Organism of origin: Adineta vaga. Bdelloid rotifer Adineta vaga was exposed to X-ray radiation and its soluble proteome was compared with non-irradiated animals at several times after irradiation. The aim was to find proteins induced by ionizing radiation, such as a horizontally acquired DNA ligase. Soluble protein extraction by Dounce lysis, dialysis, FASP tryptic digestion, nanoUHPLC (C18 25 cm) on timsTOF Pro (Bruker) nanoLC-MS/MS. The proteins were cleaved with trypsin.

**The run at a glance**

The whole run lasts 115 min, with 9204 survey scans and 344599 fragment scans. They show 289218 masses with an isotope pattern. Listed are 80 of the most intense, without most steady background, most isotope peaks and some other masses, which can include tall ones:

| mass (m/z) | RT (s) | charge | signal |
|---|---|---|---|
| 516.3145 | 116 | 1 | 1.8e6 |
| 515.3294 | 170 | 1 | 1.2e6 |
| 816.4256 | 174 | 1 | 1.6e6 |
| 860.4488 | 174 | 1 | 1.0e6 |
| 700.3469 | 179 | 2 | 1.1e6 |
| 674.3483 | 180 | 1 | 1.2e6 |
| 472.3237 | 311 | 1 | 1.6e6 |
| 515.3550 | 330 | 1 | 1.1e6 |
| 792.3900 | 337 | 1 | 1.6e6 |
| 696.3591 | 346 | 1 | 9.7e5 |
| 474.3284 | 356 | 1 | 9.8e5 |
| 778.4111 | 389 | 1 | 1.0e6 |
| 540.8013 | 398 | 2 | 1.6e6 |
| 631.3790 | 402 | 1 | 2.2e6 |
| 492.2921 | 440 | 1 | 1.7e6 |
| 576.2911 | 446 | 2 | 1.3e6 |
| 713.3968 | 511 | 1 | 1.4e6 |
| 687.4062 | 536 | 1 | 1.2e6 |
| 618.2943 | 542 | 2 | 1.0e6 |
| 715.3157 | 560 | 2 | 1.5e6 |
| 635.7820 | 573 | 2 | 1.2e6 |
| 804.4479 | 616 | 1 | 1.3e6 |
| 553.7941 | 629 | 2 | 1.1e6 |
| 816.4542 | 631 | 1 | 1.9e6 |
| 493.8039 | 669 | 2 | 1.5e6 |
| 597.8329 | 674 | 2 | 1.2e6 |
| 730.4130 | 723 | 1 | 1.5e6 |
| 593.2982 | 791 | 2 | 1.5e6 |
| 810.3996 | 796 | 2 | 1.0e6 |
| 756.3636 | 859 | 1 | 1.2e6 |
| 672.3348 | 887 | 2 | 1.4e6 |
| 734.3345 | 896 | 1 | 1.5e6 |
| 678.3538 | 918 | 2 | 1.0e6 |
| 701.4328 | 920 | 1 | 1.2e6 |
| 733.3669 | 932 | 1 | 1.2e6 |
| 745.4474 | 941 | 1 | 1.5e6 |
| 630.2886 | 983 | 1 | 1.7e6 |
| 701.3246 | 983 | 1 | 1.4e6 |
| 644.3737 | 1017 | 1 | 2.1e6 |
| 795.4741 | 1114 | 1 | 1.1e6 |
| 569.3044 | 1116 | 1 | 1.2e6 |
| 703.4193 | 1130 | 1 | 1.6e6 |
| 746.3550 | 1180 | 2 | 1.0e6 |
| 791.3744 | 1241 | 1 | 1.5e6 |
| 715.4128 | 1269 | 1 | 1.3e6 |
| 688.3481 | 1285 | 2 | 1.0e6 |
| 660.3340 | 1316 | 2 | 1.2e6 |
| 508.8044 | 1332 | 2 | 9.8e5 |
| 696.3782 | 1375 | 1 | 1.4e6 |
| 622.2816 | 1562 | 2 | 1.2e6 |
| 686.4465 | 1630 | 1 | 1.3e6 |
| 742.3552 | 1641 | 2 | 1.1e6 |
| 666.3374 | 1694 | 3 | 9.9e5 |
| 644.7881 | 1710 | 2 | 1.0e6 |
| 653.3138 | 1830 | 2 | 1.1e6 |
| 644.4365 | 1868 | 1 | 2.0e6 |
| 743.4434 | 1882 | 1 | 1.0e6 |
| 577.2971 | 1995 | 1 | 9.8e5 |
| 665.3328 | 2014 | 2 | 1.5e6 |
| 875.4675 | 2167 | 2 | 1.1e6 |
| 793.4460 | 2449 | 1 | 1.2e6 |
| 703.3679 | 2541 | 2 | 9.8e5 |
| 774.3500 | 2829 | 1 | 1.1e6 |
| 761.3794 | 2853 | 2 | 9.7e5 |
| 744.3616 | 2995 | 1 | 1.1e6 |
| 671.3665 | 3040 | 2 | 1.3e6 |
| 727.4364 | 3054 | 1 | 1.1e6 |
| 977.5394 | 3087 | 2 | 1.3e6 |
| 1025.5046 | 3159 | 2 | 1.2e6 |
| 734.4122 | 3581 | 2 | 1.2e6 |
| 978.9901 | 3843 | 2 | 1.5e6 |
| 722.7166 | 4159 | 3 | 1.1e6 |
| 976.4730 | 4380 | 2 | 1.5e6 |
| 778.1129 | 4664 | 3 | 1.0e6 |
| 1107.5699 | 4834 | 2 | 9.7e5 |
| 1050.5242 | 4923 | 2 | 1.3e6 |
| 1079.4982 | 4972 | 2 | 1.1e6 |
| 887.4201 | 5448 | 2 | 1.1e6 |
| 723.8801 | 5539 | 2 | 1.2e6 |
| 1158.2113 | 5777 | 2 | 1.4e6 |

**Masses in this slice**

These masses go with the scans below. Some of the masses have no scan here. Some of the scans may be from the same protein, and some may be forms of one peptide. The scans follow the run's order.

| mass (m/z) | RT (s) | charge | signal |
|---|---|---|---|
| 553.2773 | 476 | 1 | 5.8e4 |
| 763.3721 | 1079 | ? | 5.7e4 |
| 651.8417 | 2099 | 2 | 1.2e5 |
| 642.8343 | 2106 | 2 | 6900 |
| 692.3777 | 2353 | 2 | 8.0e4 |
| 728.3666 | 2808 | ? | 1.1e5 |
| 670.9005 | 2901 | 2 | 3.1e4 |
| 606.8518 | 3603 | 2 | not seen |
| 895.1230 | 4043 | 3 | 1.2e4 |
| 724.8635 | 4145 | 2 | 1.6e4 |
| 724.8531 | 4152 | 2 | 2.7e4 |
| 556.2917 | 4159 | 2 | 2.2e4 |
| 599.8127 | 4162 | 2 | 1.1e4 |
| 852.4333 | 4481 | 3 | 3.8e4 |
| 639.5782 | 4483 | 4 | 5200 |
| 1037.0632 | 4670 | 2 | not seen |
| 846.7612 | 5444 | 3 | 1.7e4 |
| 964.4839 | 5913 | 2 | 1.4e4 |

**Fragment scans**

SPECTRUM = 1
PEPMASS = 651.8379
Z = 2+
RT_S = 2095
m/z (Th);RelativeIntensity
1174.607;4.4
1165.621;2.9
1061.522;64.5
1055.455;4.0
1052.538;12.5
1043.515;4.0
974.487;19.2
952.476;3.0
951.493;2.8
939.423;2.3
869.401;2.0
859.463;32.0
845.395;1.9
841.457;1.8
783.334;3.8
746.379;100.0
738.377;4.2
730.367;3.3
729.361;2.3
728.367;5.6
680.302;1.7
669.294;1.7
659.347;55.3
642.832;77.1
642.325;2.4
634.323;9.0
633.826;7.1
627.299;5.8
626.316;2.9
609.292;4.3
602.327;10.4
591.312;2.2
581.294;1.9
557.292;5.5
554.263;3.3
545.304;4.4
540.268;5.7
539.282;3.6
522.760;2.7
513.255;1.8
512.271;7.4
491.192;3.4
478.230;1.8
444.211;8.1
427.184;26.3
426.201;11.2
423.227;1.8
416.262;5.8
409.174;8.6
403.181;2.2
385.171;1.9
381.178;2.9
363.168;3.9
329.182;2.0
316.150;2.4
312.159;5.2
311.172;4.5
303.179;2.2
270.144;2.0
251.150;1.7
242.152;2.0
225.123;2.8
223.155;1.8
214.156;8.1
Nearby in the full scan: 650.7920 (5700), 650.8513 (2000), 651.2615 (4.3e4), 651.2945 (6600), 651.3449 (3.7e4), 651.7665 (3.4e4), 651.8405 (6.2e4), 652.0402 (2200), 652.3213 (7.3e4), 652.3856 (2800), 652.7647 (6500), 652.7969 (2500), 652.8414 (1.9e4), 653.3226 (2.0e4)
Marked peaks: 303.179 -> y2, 416.262 -> y3, 545.304 -> y4, 602.327 -> y5, 659.347 -> y6, 746.379 -> y7, 859.463 -> y8, 974.487 -> y9, 1061.522 -> y10, 1174.607 -> y11, 242.152 -> b2, 329.182 -> b3, 444.211 -> b4, 557.292 -> b5, 642.325 -> y6-NH3, 728.367 -> y7-H2O, 841.457 -> y8-H2O, 1043.515 -> y10-H2O, 225.123 -> b2-NH3, 311.172 -> b3-H2O, 312.159 -> b3-NH3, 426.201 -> b4-H2O, 427.184 -> b4-NH3, 539.282 -> b5-H2O, 540.268 -> b5-NH3, 626.316 -> b6-H2O, 627.299 -> b6-NH3, 869.401 -> b9-H2O, 214.156 -> a2, 642.832 -> precursor-H2O(2+), 316.150 -> internal-ISD, 403.181 -> internal-SDLS
Proposed peptides: {"QISDLSGGELQR": "more likely than not, 65%", "QLSDLSGGELQR": "less likely, 35%"}

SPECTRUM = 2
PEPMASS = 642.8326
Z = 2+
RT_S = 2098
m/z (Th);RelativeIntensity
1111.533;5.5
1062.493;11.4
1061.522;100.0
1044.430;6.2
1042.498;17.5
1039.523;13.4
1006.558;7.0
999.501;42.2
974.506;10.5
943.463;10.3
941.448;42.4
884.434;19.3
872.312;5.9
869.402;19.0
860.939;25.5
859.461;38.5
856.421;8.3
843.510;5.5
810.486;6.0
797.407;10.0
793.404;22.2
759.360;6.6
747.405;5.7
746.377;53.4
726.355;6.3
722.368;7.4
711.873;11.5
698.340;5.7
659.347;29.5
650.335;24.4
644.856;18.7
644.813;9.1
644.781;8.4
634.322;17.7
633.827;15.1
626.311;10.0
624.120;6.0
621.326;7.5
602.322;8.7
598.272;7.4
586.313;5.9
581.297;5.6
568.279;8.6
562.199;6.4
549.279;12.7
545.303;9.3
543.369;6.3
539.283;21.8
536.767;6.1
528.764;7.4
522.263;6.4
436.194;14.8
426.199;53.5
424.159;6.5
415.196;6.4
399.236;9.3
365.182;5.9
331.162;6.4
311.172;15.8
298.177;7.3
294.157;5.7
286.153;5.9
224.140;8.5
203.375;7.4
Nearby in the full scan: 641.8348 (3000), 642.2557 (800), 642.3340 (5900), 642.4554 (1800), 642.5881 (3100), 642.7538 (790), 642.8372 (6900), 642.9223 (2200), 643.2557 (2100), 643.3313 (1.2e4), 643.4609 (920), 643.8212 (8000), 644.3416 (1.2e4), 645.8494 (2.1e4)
Marked peaks: none made
Proposed peptides: none found

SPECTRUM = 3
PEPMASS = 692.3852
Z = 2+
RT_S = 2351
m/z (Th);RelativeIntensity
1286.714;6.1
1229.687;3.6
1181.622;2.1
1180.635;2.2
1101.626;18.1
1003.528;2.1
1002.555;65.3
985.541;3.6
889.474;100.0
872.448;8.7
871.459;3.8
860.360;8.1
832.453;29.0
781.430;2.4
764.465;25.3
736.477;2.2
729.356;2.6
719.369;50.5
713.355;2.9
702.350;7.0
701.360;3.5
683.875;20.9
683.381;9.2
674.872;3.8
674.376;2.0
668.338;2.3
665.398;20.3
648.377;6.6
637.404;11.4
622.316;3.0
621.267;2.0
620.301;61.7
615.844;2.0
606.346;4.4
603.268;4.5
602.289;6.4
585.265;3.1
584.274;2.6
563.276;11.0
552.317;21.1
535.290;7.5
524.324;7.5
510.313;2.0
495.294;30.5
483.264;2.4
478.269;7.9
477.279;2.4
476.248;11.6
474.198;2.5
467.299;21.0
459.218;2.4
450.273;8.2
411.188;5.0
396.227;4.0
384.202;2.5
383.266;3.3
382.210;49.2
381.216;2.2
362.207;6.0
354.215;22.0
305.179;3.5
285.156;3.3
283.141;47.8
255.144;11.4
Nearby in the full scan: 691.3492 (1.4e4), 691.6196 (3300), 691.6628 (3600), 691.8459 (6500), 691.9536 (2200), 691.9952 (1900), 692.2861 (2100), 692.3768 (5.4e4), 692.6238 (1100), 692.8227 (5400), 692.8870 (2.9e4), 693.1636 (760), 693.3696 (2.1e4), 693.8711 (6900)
Marked peaks: 305.179 -> y3, 362.207 -> y4, 476.248 -> y5, 563.276 -> y6, 620.301 -> y7, 719.369 -> y8, 832.453 -> y9, 889.474 -> y10, 1002.555 -> y11, 1101.626 -> y12, 1229.687 -> y13, 1286.714 -> y14, 283.141 -> b3, 382.210 -> b4, 495.294 -> b5, 552.317 -> b6, 665.398 -> b7, 764.465 -> b8, 1180.635 -> b13, 459.218 -> y5-NH3, 602.289 -> y7-H2O, 701.360 -> y8-H2O, 702.350 -> y8-NH3, 871.459 -> y10-H2O, 872.448 -> y10-NH3, 985.541 -> y11-NH3, 606.346 -> y13-H2O(2+), 477.279 -> b5-H2O, 478.269 -> b5-NH3, 535.290 -> b6-NH3, 648.377 -> b7-NH3, 255.144 -> a3, 354.215 -> a4, 467.299 -> a5, 637.404 -> a7, 736.477 -> a8, 683.381 -> precursor-H2O(2+), 683.875 -> precursor-NH3(2+), 285.156 -> internal-GQV, 383.266 -> internal-VLGL
Proposed peptides: {"PGQVLGLVGSNGTGK": "almost certain, 99%"}

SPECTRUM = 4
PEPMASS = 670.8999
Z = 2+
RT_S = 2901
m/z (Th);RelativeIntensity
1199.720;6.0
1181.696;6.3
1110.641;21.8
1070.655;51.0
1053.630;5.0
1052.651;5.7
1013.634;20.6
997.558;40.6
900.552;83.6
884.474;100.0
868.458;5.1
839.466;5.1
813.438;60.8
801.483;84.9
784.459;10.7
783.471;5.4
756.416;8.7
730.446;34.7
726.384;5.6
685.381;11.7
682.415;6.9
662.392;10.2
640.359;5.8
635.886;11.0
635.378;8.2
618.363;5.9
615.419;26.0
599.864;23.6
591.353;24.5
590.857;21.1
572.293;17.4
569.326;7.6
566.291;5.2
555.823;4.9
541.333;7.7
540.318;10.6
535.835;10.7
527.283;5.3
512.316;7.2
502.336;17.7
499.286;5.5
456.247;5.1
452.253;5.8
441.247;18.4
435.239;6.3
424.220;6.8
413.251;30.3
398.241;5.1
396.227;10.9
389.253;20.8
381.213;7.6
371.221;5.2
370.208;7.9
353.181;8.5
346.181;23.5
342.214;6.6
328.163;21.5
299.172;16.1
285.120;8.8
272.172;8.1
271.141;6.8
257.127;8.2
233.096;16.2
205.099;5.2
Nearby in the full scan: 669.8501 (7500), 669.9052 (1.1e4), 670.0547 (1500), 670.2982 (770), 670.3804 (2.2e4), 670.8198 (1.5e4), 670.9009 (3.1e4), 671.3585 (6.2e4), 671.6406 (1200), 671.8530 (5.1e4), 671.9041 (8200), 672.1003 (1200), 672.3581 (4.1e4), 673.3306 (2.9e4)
Marked peaks: 389.253 -> y3, 502.336 -> y4, 615.419 -> y5, 730.446 -> y6, 801.483 -> y7, 900.552 -> y8, 1013.634 -> y9, 1070.655 -> y10, 535.835 -> y10(2+), 599.864 -> y11(2+), 635.378 -> y12(2+), 271.141 -> b3, 328.163 -> b4, 441.247 -> b5, 540.318 -> b6, 726.384 -> b8, 839.466 -> b9, 783.471 -> y7-H2O, 784.459 -> y7-NH3, 1052.651 -> y10-H2O, 1053.630 -> y10-NH3, 1181.696 -> y11-NH3, 590.857 -> y11-H2O(2+), 591.353 -> y11-NH3(2+), 424.220 -> b5-NH3, 413.251 -> a5, 662.392 -> precursor-NH3(2+), 257.127 -> internal-AQG, 299.172 -> internal-QGL, 370.208 -> internal-AQGL, 398.241 -> internal-QGLV, 456.247 -> internal-DLLN
Proposed peptides: {"AAQGLVADLLNKK": "almost certain, 99%"}
Another precursor seems to contribute: TMLIAGAIHYPR (2+), giving 233.096 -> b2, 272.172 -> y2, 346.181 -> b3, 435.239 -> y3, 572.293 -> y4, 685.381 -> y5, 756.416 -> y6, 813.438 -> y7, 884.474 -> y8, 997.558 -> y9, 1110.641 -> y10

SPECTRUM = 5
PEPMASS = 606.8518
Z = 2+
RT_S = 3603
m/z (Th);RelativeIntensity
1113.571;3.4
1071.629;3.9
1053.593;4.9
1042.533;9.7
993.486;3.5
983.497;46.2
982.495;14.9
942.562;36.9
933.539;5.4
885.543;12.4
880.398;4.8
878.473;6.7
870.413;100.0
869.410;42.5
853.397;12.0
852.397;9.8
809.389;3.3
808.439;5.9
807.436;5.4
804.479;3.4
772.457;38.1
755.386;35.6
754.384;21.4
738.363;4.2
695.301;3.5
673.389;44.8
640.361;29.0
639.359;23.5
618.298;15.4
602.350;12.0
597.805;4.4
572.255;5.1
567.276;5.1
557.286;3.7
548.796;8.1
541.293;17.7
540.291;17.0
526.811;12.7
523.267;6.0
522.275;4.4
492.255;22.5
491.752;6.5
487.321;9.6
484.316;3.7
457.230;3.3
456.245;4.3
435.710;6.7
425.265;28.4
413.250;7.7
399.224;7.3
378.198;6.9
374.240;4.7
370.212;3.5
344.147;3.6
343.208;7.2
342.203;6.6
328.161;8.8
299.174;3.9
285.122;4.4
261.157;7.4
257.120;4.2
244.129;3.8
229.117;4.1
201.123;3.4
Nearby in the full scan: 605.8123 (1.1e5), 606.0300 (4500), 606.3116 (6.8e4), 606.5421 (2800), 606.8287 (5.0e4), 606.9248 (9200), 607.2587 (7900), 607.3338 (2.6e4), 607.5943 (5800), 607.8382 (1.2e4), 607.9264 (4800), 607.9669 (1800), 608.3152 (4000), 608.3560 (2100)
Relative to scan 4, the neutral mass is about 128.10 Da lighter. The peaks in common include that scan's b4. Shifted by that mass: that scan's y3 to 261.157 (y2 here), y4 to 374.240 (y3 here), y5 to 487.321 (y4 here), y6 to 602.350 (y5 here), y7 to 673.389 (y6 here).
Marked peaks: 261.157 -> y2, 374.240 -> y3, 487.321 -> y4, 602.350 -> y5, 673.389 -> y6, 772.457 -> y7, 885.543 -> y8, 942.562 -> y9, 328.161 -> b4, 244.129 -> y2-NH3, 1053.593 -> y10-NH3, 526.811 -> y10-H2O(2+), 299.174 -> internal-QGL, 399.224 -> internal-LVAD, 456.245 -> internal-DLLN
Proposed peptides: {"AAQGLVADLLNK": "almost certain, 99%"}
Another precursor seems to contribute: DLIDDVDHLR (2+), giving 229.117 -> b2, 342.203 -> b3, 425.265 -> y3, 457.230 -> b4, 540.291 -> y4, 572.255 -> b5, 639.359 -> y5, 754.384 -> y6, 869.410 -> y7, 982.495 -> y8

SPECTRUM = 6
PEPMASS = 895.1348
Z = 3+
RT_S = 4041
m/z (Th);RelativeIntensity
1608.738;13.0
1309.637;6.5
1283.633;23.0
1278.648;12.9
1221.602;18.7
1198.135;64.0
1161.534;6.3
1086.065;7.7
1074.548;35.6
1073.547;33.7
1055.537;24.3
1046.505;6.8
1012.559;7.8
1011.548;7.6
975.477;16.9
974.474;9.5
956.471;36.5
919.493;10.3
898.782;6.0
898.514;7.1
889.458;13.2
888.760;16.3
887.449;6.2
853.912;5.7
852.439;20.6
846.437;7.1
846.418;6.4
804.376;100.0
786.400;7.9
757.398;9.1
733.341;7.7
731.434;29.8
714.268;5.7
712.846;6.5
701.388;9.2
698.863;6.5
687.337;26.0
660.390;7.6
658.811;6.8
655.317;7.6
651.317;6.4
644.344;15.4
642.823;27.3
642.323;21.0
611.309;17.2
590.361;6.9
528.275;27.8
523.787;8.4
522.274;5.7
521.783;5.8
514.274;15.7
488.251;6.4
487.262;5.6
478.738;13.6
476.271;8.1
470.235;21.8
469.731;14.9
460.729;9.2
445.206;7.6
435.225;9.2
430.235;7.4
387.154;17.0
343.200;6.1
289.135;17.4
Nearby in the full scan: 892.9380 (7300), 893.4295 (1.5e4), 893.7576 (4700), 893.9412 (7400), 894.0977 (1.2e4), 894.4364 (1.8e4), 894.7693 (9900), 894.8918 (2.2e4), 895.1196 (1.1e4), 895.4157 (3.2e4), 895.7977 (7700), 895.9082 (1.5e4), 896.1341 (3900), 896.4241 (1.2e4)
Marked peaks: 514.274 -> y4, 757.398 -> y6, 1283.633 -> y11, 642.323 -> y11(2+), 698.863 -> y12(2+), 919.493 -> y16(2+), 1011.548 -> y18(2+), 1198.135 -> y21(2+), 852.439 -> y22(3+), 289.135 -> b2, 733.341 -> b6, 846.418 -> b7, 644.344 -> b11(2+), 889.458 -> precursor-NH3(3+), 445.206 -> internal-PFEA, 642.823 -> y11(2+)+i
Proposed peptides: {"KC(+57.02)PFEAITIINLPSNLDKDTTHR": "highly likely, 90%"}

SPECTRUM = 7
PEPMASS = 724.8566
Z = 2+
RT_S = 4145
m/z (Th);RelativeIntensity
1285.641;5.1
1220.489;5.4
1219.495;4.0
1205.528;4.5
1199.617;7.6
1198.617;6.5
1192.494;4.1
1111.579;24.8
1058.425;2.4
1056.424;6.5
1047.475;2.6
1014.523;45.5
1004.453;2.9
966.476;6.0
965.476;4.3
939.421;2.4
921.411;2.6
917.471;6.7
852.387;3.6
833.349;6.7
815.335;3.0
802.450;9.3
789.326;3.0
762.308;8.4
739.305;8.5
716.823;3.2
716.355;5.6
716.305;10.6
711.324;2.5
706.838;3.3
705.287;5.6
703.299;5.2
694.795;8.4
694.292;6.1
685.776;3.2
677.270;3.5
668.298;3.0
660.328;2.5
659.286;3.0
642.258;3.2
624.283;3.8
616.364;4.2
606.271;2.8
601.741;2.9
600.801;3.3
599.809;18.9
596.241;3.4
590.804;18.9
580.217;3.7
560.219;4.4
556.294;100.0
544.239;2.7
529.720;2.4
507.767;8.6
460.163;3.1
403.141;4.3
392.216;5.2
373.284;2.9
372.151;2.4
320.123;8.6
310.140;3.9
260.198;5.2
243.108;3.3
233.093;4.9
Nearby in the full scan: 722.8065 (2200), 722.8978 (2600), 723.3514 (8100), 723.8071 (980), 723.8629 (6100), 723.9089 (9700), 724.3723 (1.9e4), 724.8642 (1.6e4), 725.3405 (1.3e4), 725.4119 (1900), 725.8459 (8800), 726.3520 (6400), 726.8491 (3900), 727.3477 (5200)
Marked peaks: 260.198 -> y2, 373.284 -> y3, 616.364 -> y5, 802.450 -> y6, 917.471 -> y7, 1014.523 -> y8, 507.767 -> y8(2+), 1111.579 -> y9, 556.294 -> y9(2+), 1198.617 -> y10, 599.809 -> y10(2+), 1285.641 -> y11, 833.349 -> b7, 590.804 -> y10-H2O(2+), 233.093 -> b2-H2O, 320.123 -> b3-H2O, 815.335 -> b7-H2O, 1058.425 -> b9-H2O, 310.140 -> a3, 716.355 -> precursor-NH3(2+), 624.283 -> internal-PPDWQ, 642.258 -> internal-PDWQD, 739.305 -> internal-PPDWQD, 1199.617 -> y10+i
Proposed peptides: {"YSSPPDWQDILK": "almost certain, 99%"}

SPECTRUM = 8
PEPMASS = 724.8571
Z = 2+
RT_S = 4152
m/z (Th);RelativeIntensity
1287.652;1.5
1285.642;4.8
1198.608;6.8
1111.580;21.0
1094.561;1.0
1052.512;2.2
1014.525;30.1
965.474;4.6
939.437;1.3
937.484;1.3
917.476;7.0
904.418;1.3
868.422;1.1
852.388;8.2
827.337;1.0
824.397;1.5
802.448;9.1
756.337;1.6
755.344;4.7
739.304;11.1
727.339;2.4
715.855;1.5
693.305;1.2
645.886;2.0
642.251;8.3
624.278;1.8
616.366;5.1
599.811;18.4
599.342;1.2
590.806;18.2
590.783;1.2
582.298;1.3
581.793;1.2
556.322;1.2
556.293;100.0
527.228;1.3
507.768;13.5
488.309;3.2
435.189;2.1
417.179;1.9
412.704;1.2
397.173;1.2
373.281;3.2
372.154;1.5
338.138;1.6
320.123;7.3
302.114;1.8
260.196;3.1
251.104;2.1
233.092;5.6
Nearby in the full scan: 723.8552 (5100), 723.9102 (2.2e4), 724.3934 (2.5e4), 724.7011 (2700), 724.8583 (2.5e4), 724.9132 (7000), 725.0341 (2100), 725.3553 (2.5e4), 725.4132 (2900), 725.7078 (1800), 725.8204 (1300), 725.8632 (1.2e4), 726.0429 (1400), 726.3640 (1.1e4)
The same precursor as scan 7 and at about the same time. Shared peaks include scan 7's y7, y8, y8(2+), y9, y9(2+), y10, y10(2+) and y11.
Marked peaks: 260.196 -> y2, 373.281 -> y3, 488.309 -> y4, 616.366 -> y5, 802.448 -> y6, 917.476 -> y7, 1014.525 -> y8, 507.768 -> y8(2+), 1111.580 -> y9, 556.293 -> y9(2+), 1198.608 -> y10, 599.811 -> y10(2+), 1285.642 -> y11, 251.104 -> b2, 338.138 -> b3, 435.189 -> b4, 599.342 -> y5-NH3, 1094.561 -> y9-NH3, 590.806 -> y10-H2O(2+), 233.092 -> b2-H2O, 320.123 -> b3-H2O, 417.179 -> b4-H2O, 715.855 -> precursor-H2O(2+), 302.114 -> internal-DW, 397.173 -> internal-SPPD, 527.228 -> internal-PDWQ, 624.278 -> internal-PPDWQ, 642.251 -> internal-PDWQD, 739.304 -> internal-PPDWQD
Proposed peptides: {"YSSPPDWQDILK": "almost certain, 99%"}

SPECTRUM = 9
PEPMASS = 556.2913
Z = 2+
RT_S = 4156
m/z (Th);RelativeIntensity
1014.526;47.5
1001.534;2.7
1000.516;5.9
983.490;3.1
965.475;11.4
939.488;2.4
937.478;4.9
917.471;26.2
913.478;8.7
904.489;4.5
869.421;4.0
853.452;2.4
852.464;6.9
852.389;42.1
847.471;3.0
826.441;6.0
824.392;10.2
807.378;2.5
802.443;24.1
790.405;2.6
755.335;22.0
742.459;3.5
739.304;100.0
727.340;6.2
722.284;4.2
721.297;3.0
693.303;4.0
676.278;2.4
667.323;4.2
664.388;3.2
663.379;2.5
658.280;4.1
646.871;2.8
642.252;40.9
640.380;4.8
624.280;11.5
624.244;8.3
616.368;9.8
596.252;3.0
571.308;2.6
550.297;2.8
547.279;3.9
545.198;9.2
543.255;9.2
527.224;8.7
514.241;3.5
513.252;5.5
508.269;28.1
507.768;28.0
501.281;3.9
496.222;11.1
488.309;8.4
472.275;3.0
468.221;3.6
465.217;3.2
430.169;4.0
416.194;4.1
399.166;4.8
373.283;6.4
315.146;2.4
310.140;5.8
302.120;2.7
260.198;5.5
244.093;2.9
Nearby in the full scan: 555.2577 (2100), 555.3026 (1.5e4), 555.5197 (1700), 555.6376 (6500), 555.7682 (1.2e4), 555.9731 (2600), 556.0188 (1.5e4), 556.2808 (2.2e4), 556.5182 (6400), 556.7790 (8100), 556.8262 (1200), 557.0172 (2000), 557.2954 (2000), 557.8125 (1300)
Against scan 7, this peptide measures about 337.13 Da lighter. Shared peaks include scan 7's y2, y3, y5, y6, y7, y8 and y8(2+). Moved by the same mass: that scan's b7 to 496.222 (b4 here).
Marked peaks: 260.198 -> y2, 373.283 -> y3, 488.309 -> y4, 616.368 -> y5, 802.443 -> y6, 917.471 -> y7, 1014.526 -> y8, 507.768 -> y8(2+), 310.140 -> b3, 496.222 -> b4, 624.280 -> b5, 739.304 -> b6, 852.389 -> b7, 965.475 -> b8, 721.297 -> b6-H2O, 722.284 -> b6-NH3, 824.392 -> a7, 937.478 -> a8, 244.093 -> internal-QD, 315.146 -> internal-WQ, 399.166 -> internal-PDW, 527.224 -> internal-PDWQ, 543.255 -> internal-WQDI, 545.198 -> internal-DWQD, 642.252 -> internal-PDWQD, 755.335 -> internal-PDWQDI, 508.269 -> y8(2+)+i
Proposed peptides: {"PPDWQDILK": "almost certain, 99%"}

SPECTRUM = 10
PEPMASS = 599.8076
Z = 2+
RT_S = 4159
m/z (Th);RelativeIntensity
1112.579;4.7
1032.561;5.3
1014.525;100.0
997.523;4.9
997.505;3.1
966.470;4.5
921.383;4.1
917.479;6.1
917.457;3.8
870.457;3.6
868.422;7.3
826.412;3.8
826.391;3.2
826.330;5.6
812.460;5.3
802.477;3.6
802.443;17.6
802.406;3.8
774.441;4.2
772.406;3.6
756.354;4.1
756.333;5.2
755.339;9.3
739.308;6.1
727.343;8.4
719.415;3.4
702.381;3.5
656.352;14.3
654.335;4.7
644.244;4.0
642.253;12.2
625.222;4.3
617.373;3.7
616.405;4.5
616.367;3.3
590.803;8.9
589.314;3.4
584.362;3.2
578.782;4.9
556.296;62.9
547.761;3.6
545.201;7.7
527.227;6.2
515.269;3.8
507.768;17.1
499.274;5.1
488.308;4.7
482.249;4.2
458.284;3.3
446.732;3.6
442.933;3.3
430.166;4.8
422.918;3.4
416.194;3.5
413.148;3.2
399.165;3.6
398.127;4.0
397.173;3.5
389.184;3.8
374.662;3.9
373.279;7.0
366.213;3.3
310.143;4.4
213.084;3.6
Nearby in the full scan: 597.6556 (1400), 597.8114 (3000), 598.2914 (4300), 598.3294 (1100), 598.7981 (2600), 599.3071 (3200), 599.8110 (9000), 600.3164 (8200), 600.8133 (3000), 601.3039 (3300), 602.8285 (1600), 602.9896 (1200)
Relative to scan 9, the neutral mass is about 87.03 Da heavier. Recurring here: that scan's y3, y4, y5, y6, y7, y8 and y8(2+). Moved by the same mass: that scan's b3 to 397.173 (b4 here), b6 to 826.330 (b7 here).
Marked peaks: 373.279 -> y3, 488.308 -> y4, 616.367 -> y5, 802.443 -> y6, 917.479 -> y7, 1014.525 -> y8, 507.768 -> y8(2+), 556.296 -> y9(2+), 397.173 -> b4, 826.330 -> b7, 997.505 -> y8-NH3, 590.803 -> precursor-H2O(2+), 310.143 -> internal-PPD, 399.165 -> internal-PDW, 527.227 -> internal-PDWQ, 545.201 -> internal-DWQD, 642.253 -> internal-PDWQD, 739.308 -> internal-PPDWQD, 755.339 -> internal-PDWQDI
Proposed peptides: {"SPPDWQDILK": "almost certain, 99%"}

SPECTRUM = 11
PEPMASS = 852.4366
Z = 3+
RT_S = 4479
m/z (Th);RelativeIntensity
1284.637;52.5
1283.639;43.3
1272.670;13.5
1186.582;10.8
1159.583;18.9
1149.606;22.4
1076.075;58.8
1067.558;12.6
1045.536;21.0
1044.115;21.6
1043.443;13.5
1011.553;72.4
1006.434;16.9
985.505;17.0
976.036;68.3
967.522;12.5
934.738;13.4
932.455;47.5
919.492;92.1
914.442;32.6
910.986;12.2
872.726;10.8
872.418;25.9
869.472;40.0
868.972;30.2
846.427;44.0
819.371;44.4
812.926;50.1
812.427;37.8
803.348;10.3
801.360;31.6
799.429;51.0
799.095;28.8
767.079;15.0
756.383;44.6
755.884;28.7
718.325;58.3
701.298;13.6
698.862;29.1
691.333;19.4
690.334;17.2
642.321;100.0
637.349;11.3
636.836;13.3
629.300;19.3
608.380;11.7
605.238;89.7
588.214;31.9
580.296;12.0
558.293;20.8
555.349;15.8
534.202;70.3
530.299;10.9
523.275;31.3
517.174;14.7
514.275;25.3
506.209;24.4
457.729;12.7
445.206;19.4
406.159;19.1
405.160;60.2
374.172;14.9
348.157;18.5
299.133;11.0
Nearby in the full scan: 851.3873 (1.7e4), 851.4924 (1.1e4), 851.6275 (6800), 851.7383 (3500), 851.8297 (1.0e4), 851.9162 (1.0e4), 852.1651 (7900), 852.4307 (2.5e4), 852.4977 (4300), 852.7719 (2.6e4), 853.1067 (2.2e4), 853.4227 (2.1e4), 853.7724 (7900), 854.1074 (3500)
Relative to scan 6, this peptide measures about 128.09 Da lighter. Shared peaks include that scan's y4, y11, y11(2+), y12(2+), y16(2+) and y18(2+). Shifted by that mass: that scan's b6 to 605.238 (b5 here), b7 to 718.325 (b6 here), y6 to 629.300 (y5 here).
Marked peaks: 514.275 -> y4, 629.300 -> y5, 872.418 -> y7, 985.505 -> y8, 1186.582 -> y10, 1283.639 -> y11, 642.321 -> y11(2+), 698.862 -> y12(2+), 755.884 -> y13(2+), 812.427 -> y14(2+), 868.972 -> y15(2+), 919.492 -> y16(2+), 976.036 -> y17(2+), 1011.553 -> y18(2+), 1076.075 -> y19(2+), 1149.606 -> y20(2+), 799.095 -> y21(3+), 405.160 -> b3, 534.202 -> b4, 605.238 -> b5, 718.325 -> b6, 819.371 -> b7, 932.455 -> b8, 1045.536 -> b9, 1159.583 -> b10, 1272.670 -> b11, 910.986 -> y16-NH3(2+), 967.522 -> y17-NH3(2+), 1067.558 -> y19-NH3(2+), 801.360 -> b7-H2O, 914.442 -> b8-H2O, 506.209 -> a4, 846.427 -> precursor-H2O(3+), 299.133 -> internal-PSN, 348.157 -> internal-FEA, 374.172 -> internal-PFE, 445.206 -> internal-PFEA, 558.293 -> internal-PFEAI, 756.383 -> y13(2+)+i, 799.429 -> y21(3+)+i, 812.926 -> y14(2+)+i, 869.472 -> y15(2+)+i, 1284.637 -> y11+i
Proposed peptides: {"C(+57.02)PFEAITIINLPSNLDKDTTHR": "almost certain, 99%"}

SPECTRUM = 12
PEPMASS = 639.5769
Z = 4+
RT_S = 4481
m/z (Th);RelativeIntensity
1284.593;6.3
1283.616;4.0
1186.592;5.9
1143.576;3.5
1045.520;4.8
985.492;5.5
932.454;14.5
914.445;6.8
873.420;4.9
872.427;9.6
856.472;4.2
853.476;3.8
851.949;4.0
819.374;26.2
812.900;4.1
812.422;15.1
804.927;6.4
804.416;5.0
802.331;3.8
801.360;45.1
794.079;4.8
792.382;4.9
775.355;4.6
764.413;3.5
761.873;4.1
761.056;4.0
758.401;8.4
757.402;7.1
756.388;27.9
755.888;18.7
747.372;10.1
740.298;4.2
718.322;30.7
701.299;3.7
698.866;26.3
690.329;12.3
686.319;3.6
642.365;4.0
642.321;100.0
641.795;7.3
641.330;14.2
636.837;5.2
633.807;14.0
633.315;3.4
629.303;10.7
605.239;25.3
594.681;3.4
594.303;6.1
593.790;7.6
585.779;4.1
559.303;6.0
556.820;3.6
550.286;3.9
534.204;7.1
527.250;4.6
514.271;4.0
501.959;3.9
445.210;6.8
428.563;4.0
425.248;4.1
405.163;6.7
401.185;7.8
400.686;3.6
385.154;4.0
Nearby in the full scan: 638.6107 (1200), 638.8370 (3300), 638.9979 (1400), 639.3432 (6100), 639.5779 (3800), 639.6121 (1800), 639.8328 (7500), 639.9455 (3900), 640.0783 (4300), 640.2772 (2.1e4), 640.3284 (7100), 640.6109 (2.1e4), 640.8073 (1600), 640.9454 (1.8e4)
The same neutral mass as scan 11, in a different charge state and at about the same time. Shared peaks include that scan's y7, y8, y10, y11, y11(2+), y12(2+), y13(2+) and y14(2+).
Marked peaks: 514.271 -> y4, 629.303 -> y5, 757.402 -> y6, 872.427 -> y7, 985.492 -> y8, 550.286 -> y9(2+), 1186.592 -> y10, 593.790 -> y10(2+), 1283.616 -> y11, 642.321 -> y11(2+), 698.866 -> y12(2+), 755.888 -> y13(2+), 812.422 -> y14(2+), 405.163 -> b3, 534.204 -> b4, 605.239 -> b5, 718.322 -> b6, 819.374 -> b7, 932.454 -> b8, 1045.520 -> b9, 633.315 -> y11-H2O(2+), 633.807 -> y11-NH3(2+), 747.372 -> y13-NH3(2+), 801.360 -> b7-H2O, 914.445 -> b8-H2O, 690.329 -> a6, 445.210 -> internal-PFEA, 527.250 -> internal-PSNLD, 756.388 -> y13(2+)+i
Proposed peptides: {"C(+57.02)PFEAITIINLPSNLDKDTTHR": "almost certain, 98%"}

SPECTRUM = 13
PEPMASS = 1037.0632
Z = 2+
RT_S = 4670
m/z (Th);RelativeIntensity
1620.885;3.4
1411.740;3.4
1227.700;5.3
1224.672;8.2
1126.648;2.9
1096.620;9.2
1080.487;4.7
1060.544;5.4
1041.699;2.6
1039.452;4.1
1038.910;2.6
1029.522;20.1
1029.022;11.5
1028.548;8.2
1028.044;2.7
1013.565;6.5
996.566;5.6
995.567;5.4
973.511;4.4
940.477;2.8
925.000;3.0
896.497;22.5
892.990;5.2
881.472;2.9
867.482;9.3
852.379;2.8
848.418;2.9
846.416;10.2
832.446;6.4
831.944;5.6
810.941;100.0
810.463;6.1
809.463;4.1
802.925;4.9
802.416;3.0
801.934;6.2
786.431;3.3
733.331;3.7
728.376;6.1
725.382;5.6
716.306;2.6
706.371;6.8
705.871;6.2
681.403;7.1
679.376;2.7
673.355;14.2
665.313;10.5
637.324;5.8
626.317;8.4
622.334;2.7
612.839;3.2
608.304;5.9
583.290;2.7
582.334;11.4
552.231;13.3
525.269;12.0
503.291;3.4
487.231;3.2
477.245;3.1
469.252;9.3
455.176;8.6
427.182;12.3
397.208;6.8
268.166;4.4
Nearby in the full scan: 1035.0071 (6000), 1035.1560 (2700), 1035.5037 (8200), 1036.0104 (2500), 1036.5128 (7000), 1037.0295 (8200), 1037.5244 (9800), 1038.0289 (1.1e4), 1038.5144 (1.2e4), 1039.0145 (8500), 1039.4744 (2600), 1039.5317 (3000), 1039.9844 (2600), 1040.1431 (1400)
Compared with scan 6, this peptide measures about 610.27 Da lighter. Shared peaks include scan 6's b6 and b7. Moved by the same mass, divided by the ion's charge: that scan's y11 to 673.355 (y6 here), y21(2+) to 892.990 (y16(2+) here).
Marked peaks: 673.355 -> y6, 786.431 -> y7, 1013.565 -> y9, 1126.648 -> y10, 1227.700 -> y11, 892.990 -> y16(2+), 733.331 -> b6, 846.416 -> b7, 1060.544 -> b9, 995.567 -> y9-H2O, 716.306 -> b6-NH3, 1028.044 -> precursor-H2O(2+), 1028.548 -> precursor-NH3(2+), 996.566 -> y9-H2O+i
Proposed peptides: {"KC(+57.02)PFEAITIINLPSNLDK": "highly likely, 90%"}

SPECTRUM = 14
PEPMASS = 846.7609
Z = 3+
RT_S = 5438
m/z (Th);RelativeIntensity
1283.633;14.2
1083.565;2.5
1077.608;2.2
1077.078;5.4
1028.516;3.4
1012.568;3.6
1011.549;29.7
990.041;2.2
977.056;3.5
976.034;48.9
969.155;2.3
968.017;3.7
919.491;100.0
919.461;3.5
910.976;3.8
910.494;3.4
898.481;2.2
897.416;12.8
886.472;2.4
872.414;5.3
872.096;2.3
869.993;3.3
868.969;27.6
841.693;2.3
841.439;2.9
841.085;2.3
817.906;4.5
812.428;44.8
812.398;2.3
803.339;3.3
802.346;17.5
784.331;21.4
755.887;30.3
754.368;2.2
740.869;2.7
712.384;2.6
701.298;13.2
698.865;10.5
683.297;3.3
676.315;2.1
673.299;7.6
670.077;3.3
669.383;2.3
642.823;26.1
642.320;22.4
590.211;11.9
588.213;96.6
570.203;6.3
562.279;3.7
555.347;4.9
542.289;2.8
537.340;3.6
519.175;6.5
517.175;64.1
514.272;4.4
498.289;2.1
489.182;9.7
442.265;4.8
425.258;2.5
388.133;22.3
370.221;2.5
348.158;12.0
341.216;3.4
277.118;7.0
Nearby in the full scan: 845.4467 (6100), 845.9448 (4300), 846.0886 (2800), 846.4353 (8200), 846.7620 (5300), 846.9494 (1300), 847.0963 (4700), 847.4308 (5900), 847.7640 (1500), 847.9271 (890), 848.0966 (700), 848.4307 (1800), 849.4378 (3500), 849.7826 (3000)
Against scan 12, this peptide measures about 17.02 Da lighter. The peaks in common include scan 12's y4, y7, y11, y11(2+), y12(2+), y13(2+) and y14(2+). Moved by the same mass: that scan's b4 to 517.175, b5 to 588.213, b6 to 701.298, b7 to 802.346, b9 to 1028.516.
Marked peaks: 514.272 -> y4, 872.414 -> y7, 1283.633 -> y11, 642.320 -> y11(2+), 698.865 -> y12(2+), 755.887 -> y13(2+), 812.428 -> y14(2+), 868.969 -> y15(2+), 919.491 -> y16(2+), 976.034 -> y17(2+), 1011.549 -> y18(2+), 388.133 -> b3, 517.175 -> b4, 588.213 -> b5, 701.298 -> b6, 802.346 -> b7, 1028.516 -> b9, 910.494 -> y16-H2O(2+), 910.976 -> y16-NH3(2+), 570.203 -> b5-H2O, 784.331 -> b7-H2O, 897.416 -> b8-H2O, 489.182 -> a4, 673.299 -> a6, 841.085 -> precursor-NH3(3+), 277.118 -> internal-FE, 341.216 -> internal-IIN, 348.158 -> internal-FEA, 442.265 -> internal-TIIN, 642.823 -> y11(2+)+i
Proposed peptides: {"C(+39.99)PFEAITIINLPSNLDKDTTHR": "more likely than not, 70%"}

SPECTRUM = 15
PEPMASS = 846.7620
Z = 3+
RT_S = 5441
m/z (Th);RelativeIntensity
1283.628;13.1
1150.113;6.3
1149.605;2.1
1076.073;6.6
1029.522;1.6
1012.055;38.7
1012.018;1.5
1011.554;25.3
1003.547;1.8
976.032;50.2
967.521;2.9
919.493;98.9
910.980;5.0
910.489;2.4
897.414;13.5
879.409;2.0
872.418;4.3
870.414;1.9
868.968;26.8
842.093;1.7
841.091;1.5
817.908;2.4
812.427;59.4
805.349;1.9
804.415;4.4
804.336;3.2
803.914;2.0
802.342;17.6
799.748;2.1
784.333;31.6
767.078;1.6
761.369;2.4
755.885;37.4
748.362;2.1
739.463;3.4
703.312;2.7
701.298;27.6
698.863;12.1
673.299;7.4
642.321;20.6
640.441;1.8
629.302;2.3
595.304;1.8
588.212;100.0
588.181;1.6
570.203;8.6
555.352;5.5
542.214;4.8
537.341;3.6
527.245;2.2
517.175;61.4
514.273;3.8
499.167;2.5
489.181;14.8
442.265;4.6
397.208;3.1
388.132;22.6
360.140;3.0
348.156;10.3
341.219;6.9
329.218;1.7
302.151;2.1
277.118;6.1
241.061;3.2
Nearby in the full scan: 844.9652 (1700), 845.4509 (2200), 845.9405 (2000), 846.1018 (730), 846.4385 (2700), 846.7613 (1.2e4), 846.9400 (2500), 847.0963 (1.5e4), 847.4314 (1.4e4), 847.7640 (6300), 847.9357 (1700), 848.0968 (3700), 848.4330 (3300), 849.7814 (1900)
Against scan 12, this peptide measures about 17.01 Da lighter. The peaks in common include that scan's y4, y5, y7, y11, y11(2+), y12(2+), y13(2+) and y14(2+). Moved by the same mass: that scan's b5 to 588.212, b6 to 701.298, b7 to 802.342.
Marked peaks: 514.273 -> y4, 629.302 -> y5, 872.418 -> y7, 1283.628 -> y11, 642.321 -> y11(2+), 698.863 -> y12(2+), 755.885 -> y13(2+), 812.427 -> y14(2+), 868.968 -> y15(2+), 919.493 -> y16(2+), 976.032 -> y17(2+), 1011.554 -> y18(2+), 1076.073 -> y19(2+), 1149.605 -> y20(2+), 241.061 -> b2, 388.132 -> b3, 517.175 -> b4, 588.212 -> b5, 701.298 -> b6, 802.342 -> b7, 803.914 -> y14-NH3(2+), 910.489 -> y16-H2O(2+), 910.980 -> y16-NH3(2+), 967.521 -> y17-NH3(2+), 499.167 -> b4-H2O, 570.203 -> b5-H2O, 784.333 -> b7-H2O, 897.414 -> b8-H2O, 360.140 -> a3, 489.181 -> a4, 673.299 -> a6, 841.091 -> precursor-NH3(3+), 277.118 -> internal-FE, 341.219 -> internal-IIN, 348.156 -> internal-FEA, 442.265 -> internal-TIIN, 527.245 -> internal-PSNLD, 1012.055 -> y18(2+)+i
Proposed peptides: {"C(+39.99)PFEAITIINLPSNLDKDTTHR": "more likely than not, 75%"}

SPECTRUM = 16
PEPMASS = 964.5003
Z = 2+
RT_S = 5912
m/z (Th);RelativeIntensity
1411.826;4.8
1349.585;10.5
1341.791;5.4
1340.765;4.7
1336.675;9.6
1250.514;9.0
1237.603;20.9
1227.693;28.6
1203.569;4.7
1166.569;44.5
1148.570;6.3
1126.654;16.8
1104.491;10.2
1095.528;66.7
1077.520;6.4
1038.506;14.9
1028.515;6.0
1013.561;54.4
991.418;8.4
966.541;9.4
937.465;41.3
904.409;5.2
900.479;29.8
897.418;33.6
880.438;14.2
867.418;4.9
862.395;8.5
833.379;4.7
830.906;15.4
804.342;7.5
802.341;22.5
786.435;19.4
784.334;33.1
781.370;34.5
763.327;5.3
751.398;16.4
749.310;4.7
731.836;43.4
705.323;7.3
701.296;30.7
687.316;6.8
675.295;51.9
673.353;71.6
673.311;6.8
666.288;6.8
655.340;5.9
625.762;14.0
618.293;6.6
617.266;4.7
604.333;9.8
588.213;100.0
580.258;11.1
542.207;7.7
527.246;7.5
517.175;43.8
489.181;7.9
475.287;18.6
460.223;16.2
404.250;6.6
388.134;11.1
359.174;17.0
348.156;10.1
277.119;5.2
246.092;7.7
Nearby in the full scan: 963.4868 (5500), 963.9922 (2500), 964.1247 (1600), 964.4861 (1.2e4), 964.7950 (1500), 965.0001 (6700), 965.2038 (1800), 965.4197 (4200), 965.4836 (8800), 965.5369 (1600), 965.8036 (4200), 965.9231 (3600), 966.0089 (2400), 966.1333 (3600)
Compared with scan 13, the neutral mass is about 145.13 Da lighter. Recurring here: scan 13's y6, y7, y9, y10 and y11. Shifted by that mass: scan 13's b6 to 588.213 (b5 here), b7 to 701.296 (b6 here).
Marked peaks: 673.353 -> y6, 786.435 -> y7, 900.479 -> y8, 1013.561 -> y9, 1126.654 -> y10, 1227.693 -> y11, 1340.765 -> y12, 1411.826 -> y13, 388.134 -> b3, 517.175 -> b4, 588.213 -> b5, 701.296 -> b6, 802.341 -> b7, 1028.515 -> b9, 655.340 -> y6-H2O, 784.334 -> b7-H2O, 897.418 -> b8-H2O, 489.181 -> a4, 277.119 -> internal-FE, 348.156 -> internal-FEA, 527.246 -> internal-PSNLD
Proposed peptides: {"C(+39.99)PFEAITIINLPSNLDK": "more likely than not, 70%"}

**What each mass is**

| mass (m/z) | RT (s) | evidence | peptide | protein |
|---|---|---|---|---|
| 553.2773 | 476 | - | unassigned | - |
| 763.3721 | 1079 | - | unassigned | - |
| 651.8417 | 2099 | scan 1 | QISDLSGGELQR (I or L uncertain) | ATP-binding cassette sub-family E member 1 (A0A814CQ86) |
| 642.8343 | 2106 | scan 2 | unassigned | - |
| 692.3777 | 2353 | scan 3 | PGQVLGLVGSNGTGK | ATP-binding cassette sub-family E member 1 (A0A814CQ86) |
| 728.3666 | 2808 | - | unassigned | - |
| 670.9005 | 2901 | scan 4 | AAQGLVADLLNKK | ATP-binding cassette sub-family E member 1 (A0A814CQ86) |
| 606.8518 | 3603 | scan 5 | AAQGLVADLLNK | ATP-binding cassette sub-family E member 1 (A0A814CQ86) |
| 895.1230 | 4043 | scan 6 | KC(+57.02)PFEAITIINLPSNLDKDTTHR | ATP-binding cassette sub-family E member 1 (A0A814CQ86) |
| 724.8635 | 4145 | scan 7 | YSSPPDWQDILK | ATP-binding cassette sub-family E member 1 (A0A814CQ86) |
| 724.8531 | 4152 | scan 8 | YSSPPDWQDILK | ATP-binding cassette sub-family E member 1 (A0A814CQ86) |
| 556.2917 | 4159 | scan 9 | PPDWQDILK | ATP-binding cassette sub-family E member 1 (A0A814CQ86) |
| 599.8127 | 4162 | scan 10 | SPPDWQDILK | ATP-binding cassette sub-family E member 1 (A0A814CQ86) |
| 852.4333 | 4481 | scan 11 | C(+57.02)PFEAITIINLPSNLDKDTTHR | ATP-binding cassette sub-family E member 1 (A0A814CQ86) |
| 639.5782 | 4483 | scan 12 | C(+57.02)PFEAITIINLPSNLDKDTTHR | ATP-binding cassette sub-family E member 1 (A0A814CQ86) |
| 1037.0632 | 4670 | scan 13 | KC(+57.02)PFEAITIINLPSNLDK | ATP-binding cassette sub-family E member 1 (A0A814CQ86) |
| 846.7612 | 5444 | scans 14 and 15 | C(+39.99)PFEAITIINLPSNLDKDTTHR (uncertain) | ATP-binding cassette sub-family E member 1 (A0A814CQ86), if the peptide is right |
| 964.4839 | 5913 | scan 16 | C(+39.99)PFEAITIINLPSNLDK (uncertain) | ATP-binding cassette sub-family E member 1 (A0A814CQ86), if the peptide is right |

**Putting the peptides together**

- Scans 1, 3, 4, 5, 6, 7, 8, 9, 10, 11, 12 and 13: 10 peptides of ATP-binding cassette sub-family E member 1 (EDS130_LOCUS12047, A0A814CQ86, Adineta ricciae). These scans cover residues 75-97, 113-127, 145-156, 190-202 and 224-235 of its 609 residues. Scans 14, 15 and 16 may belong here too.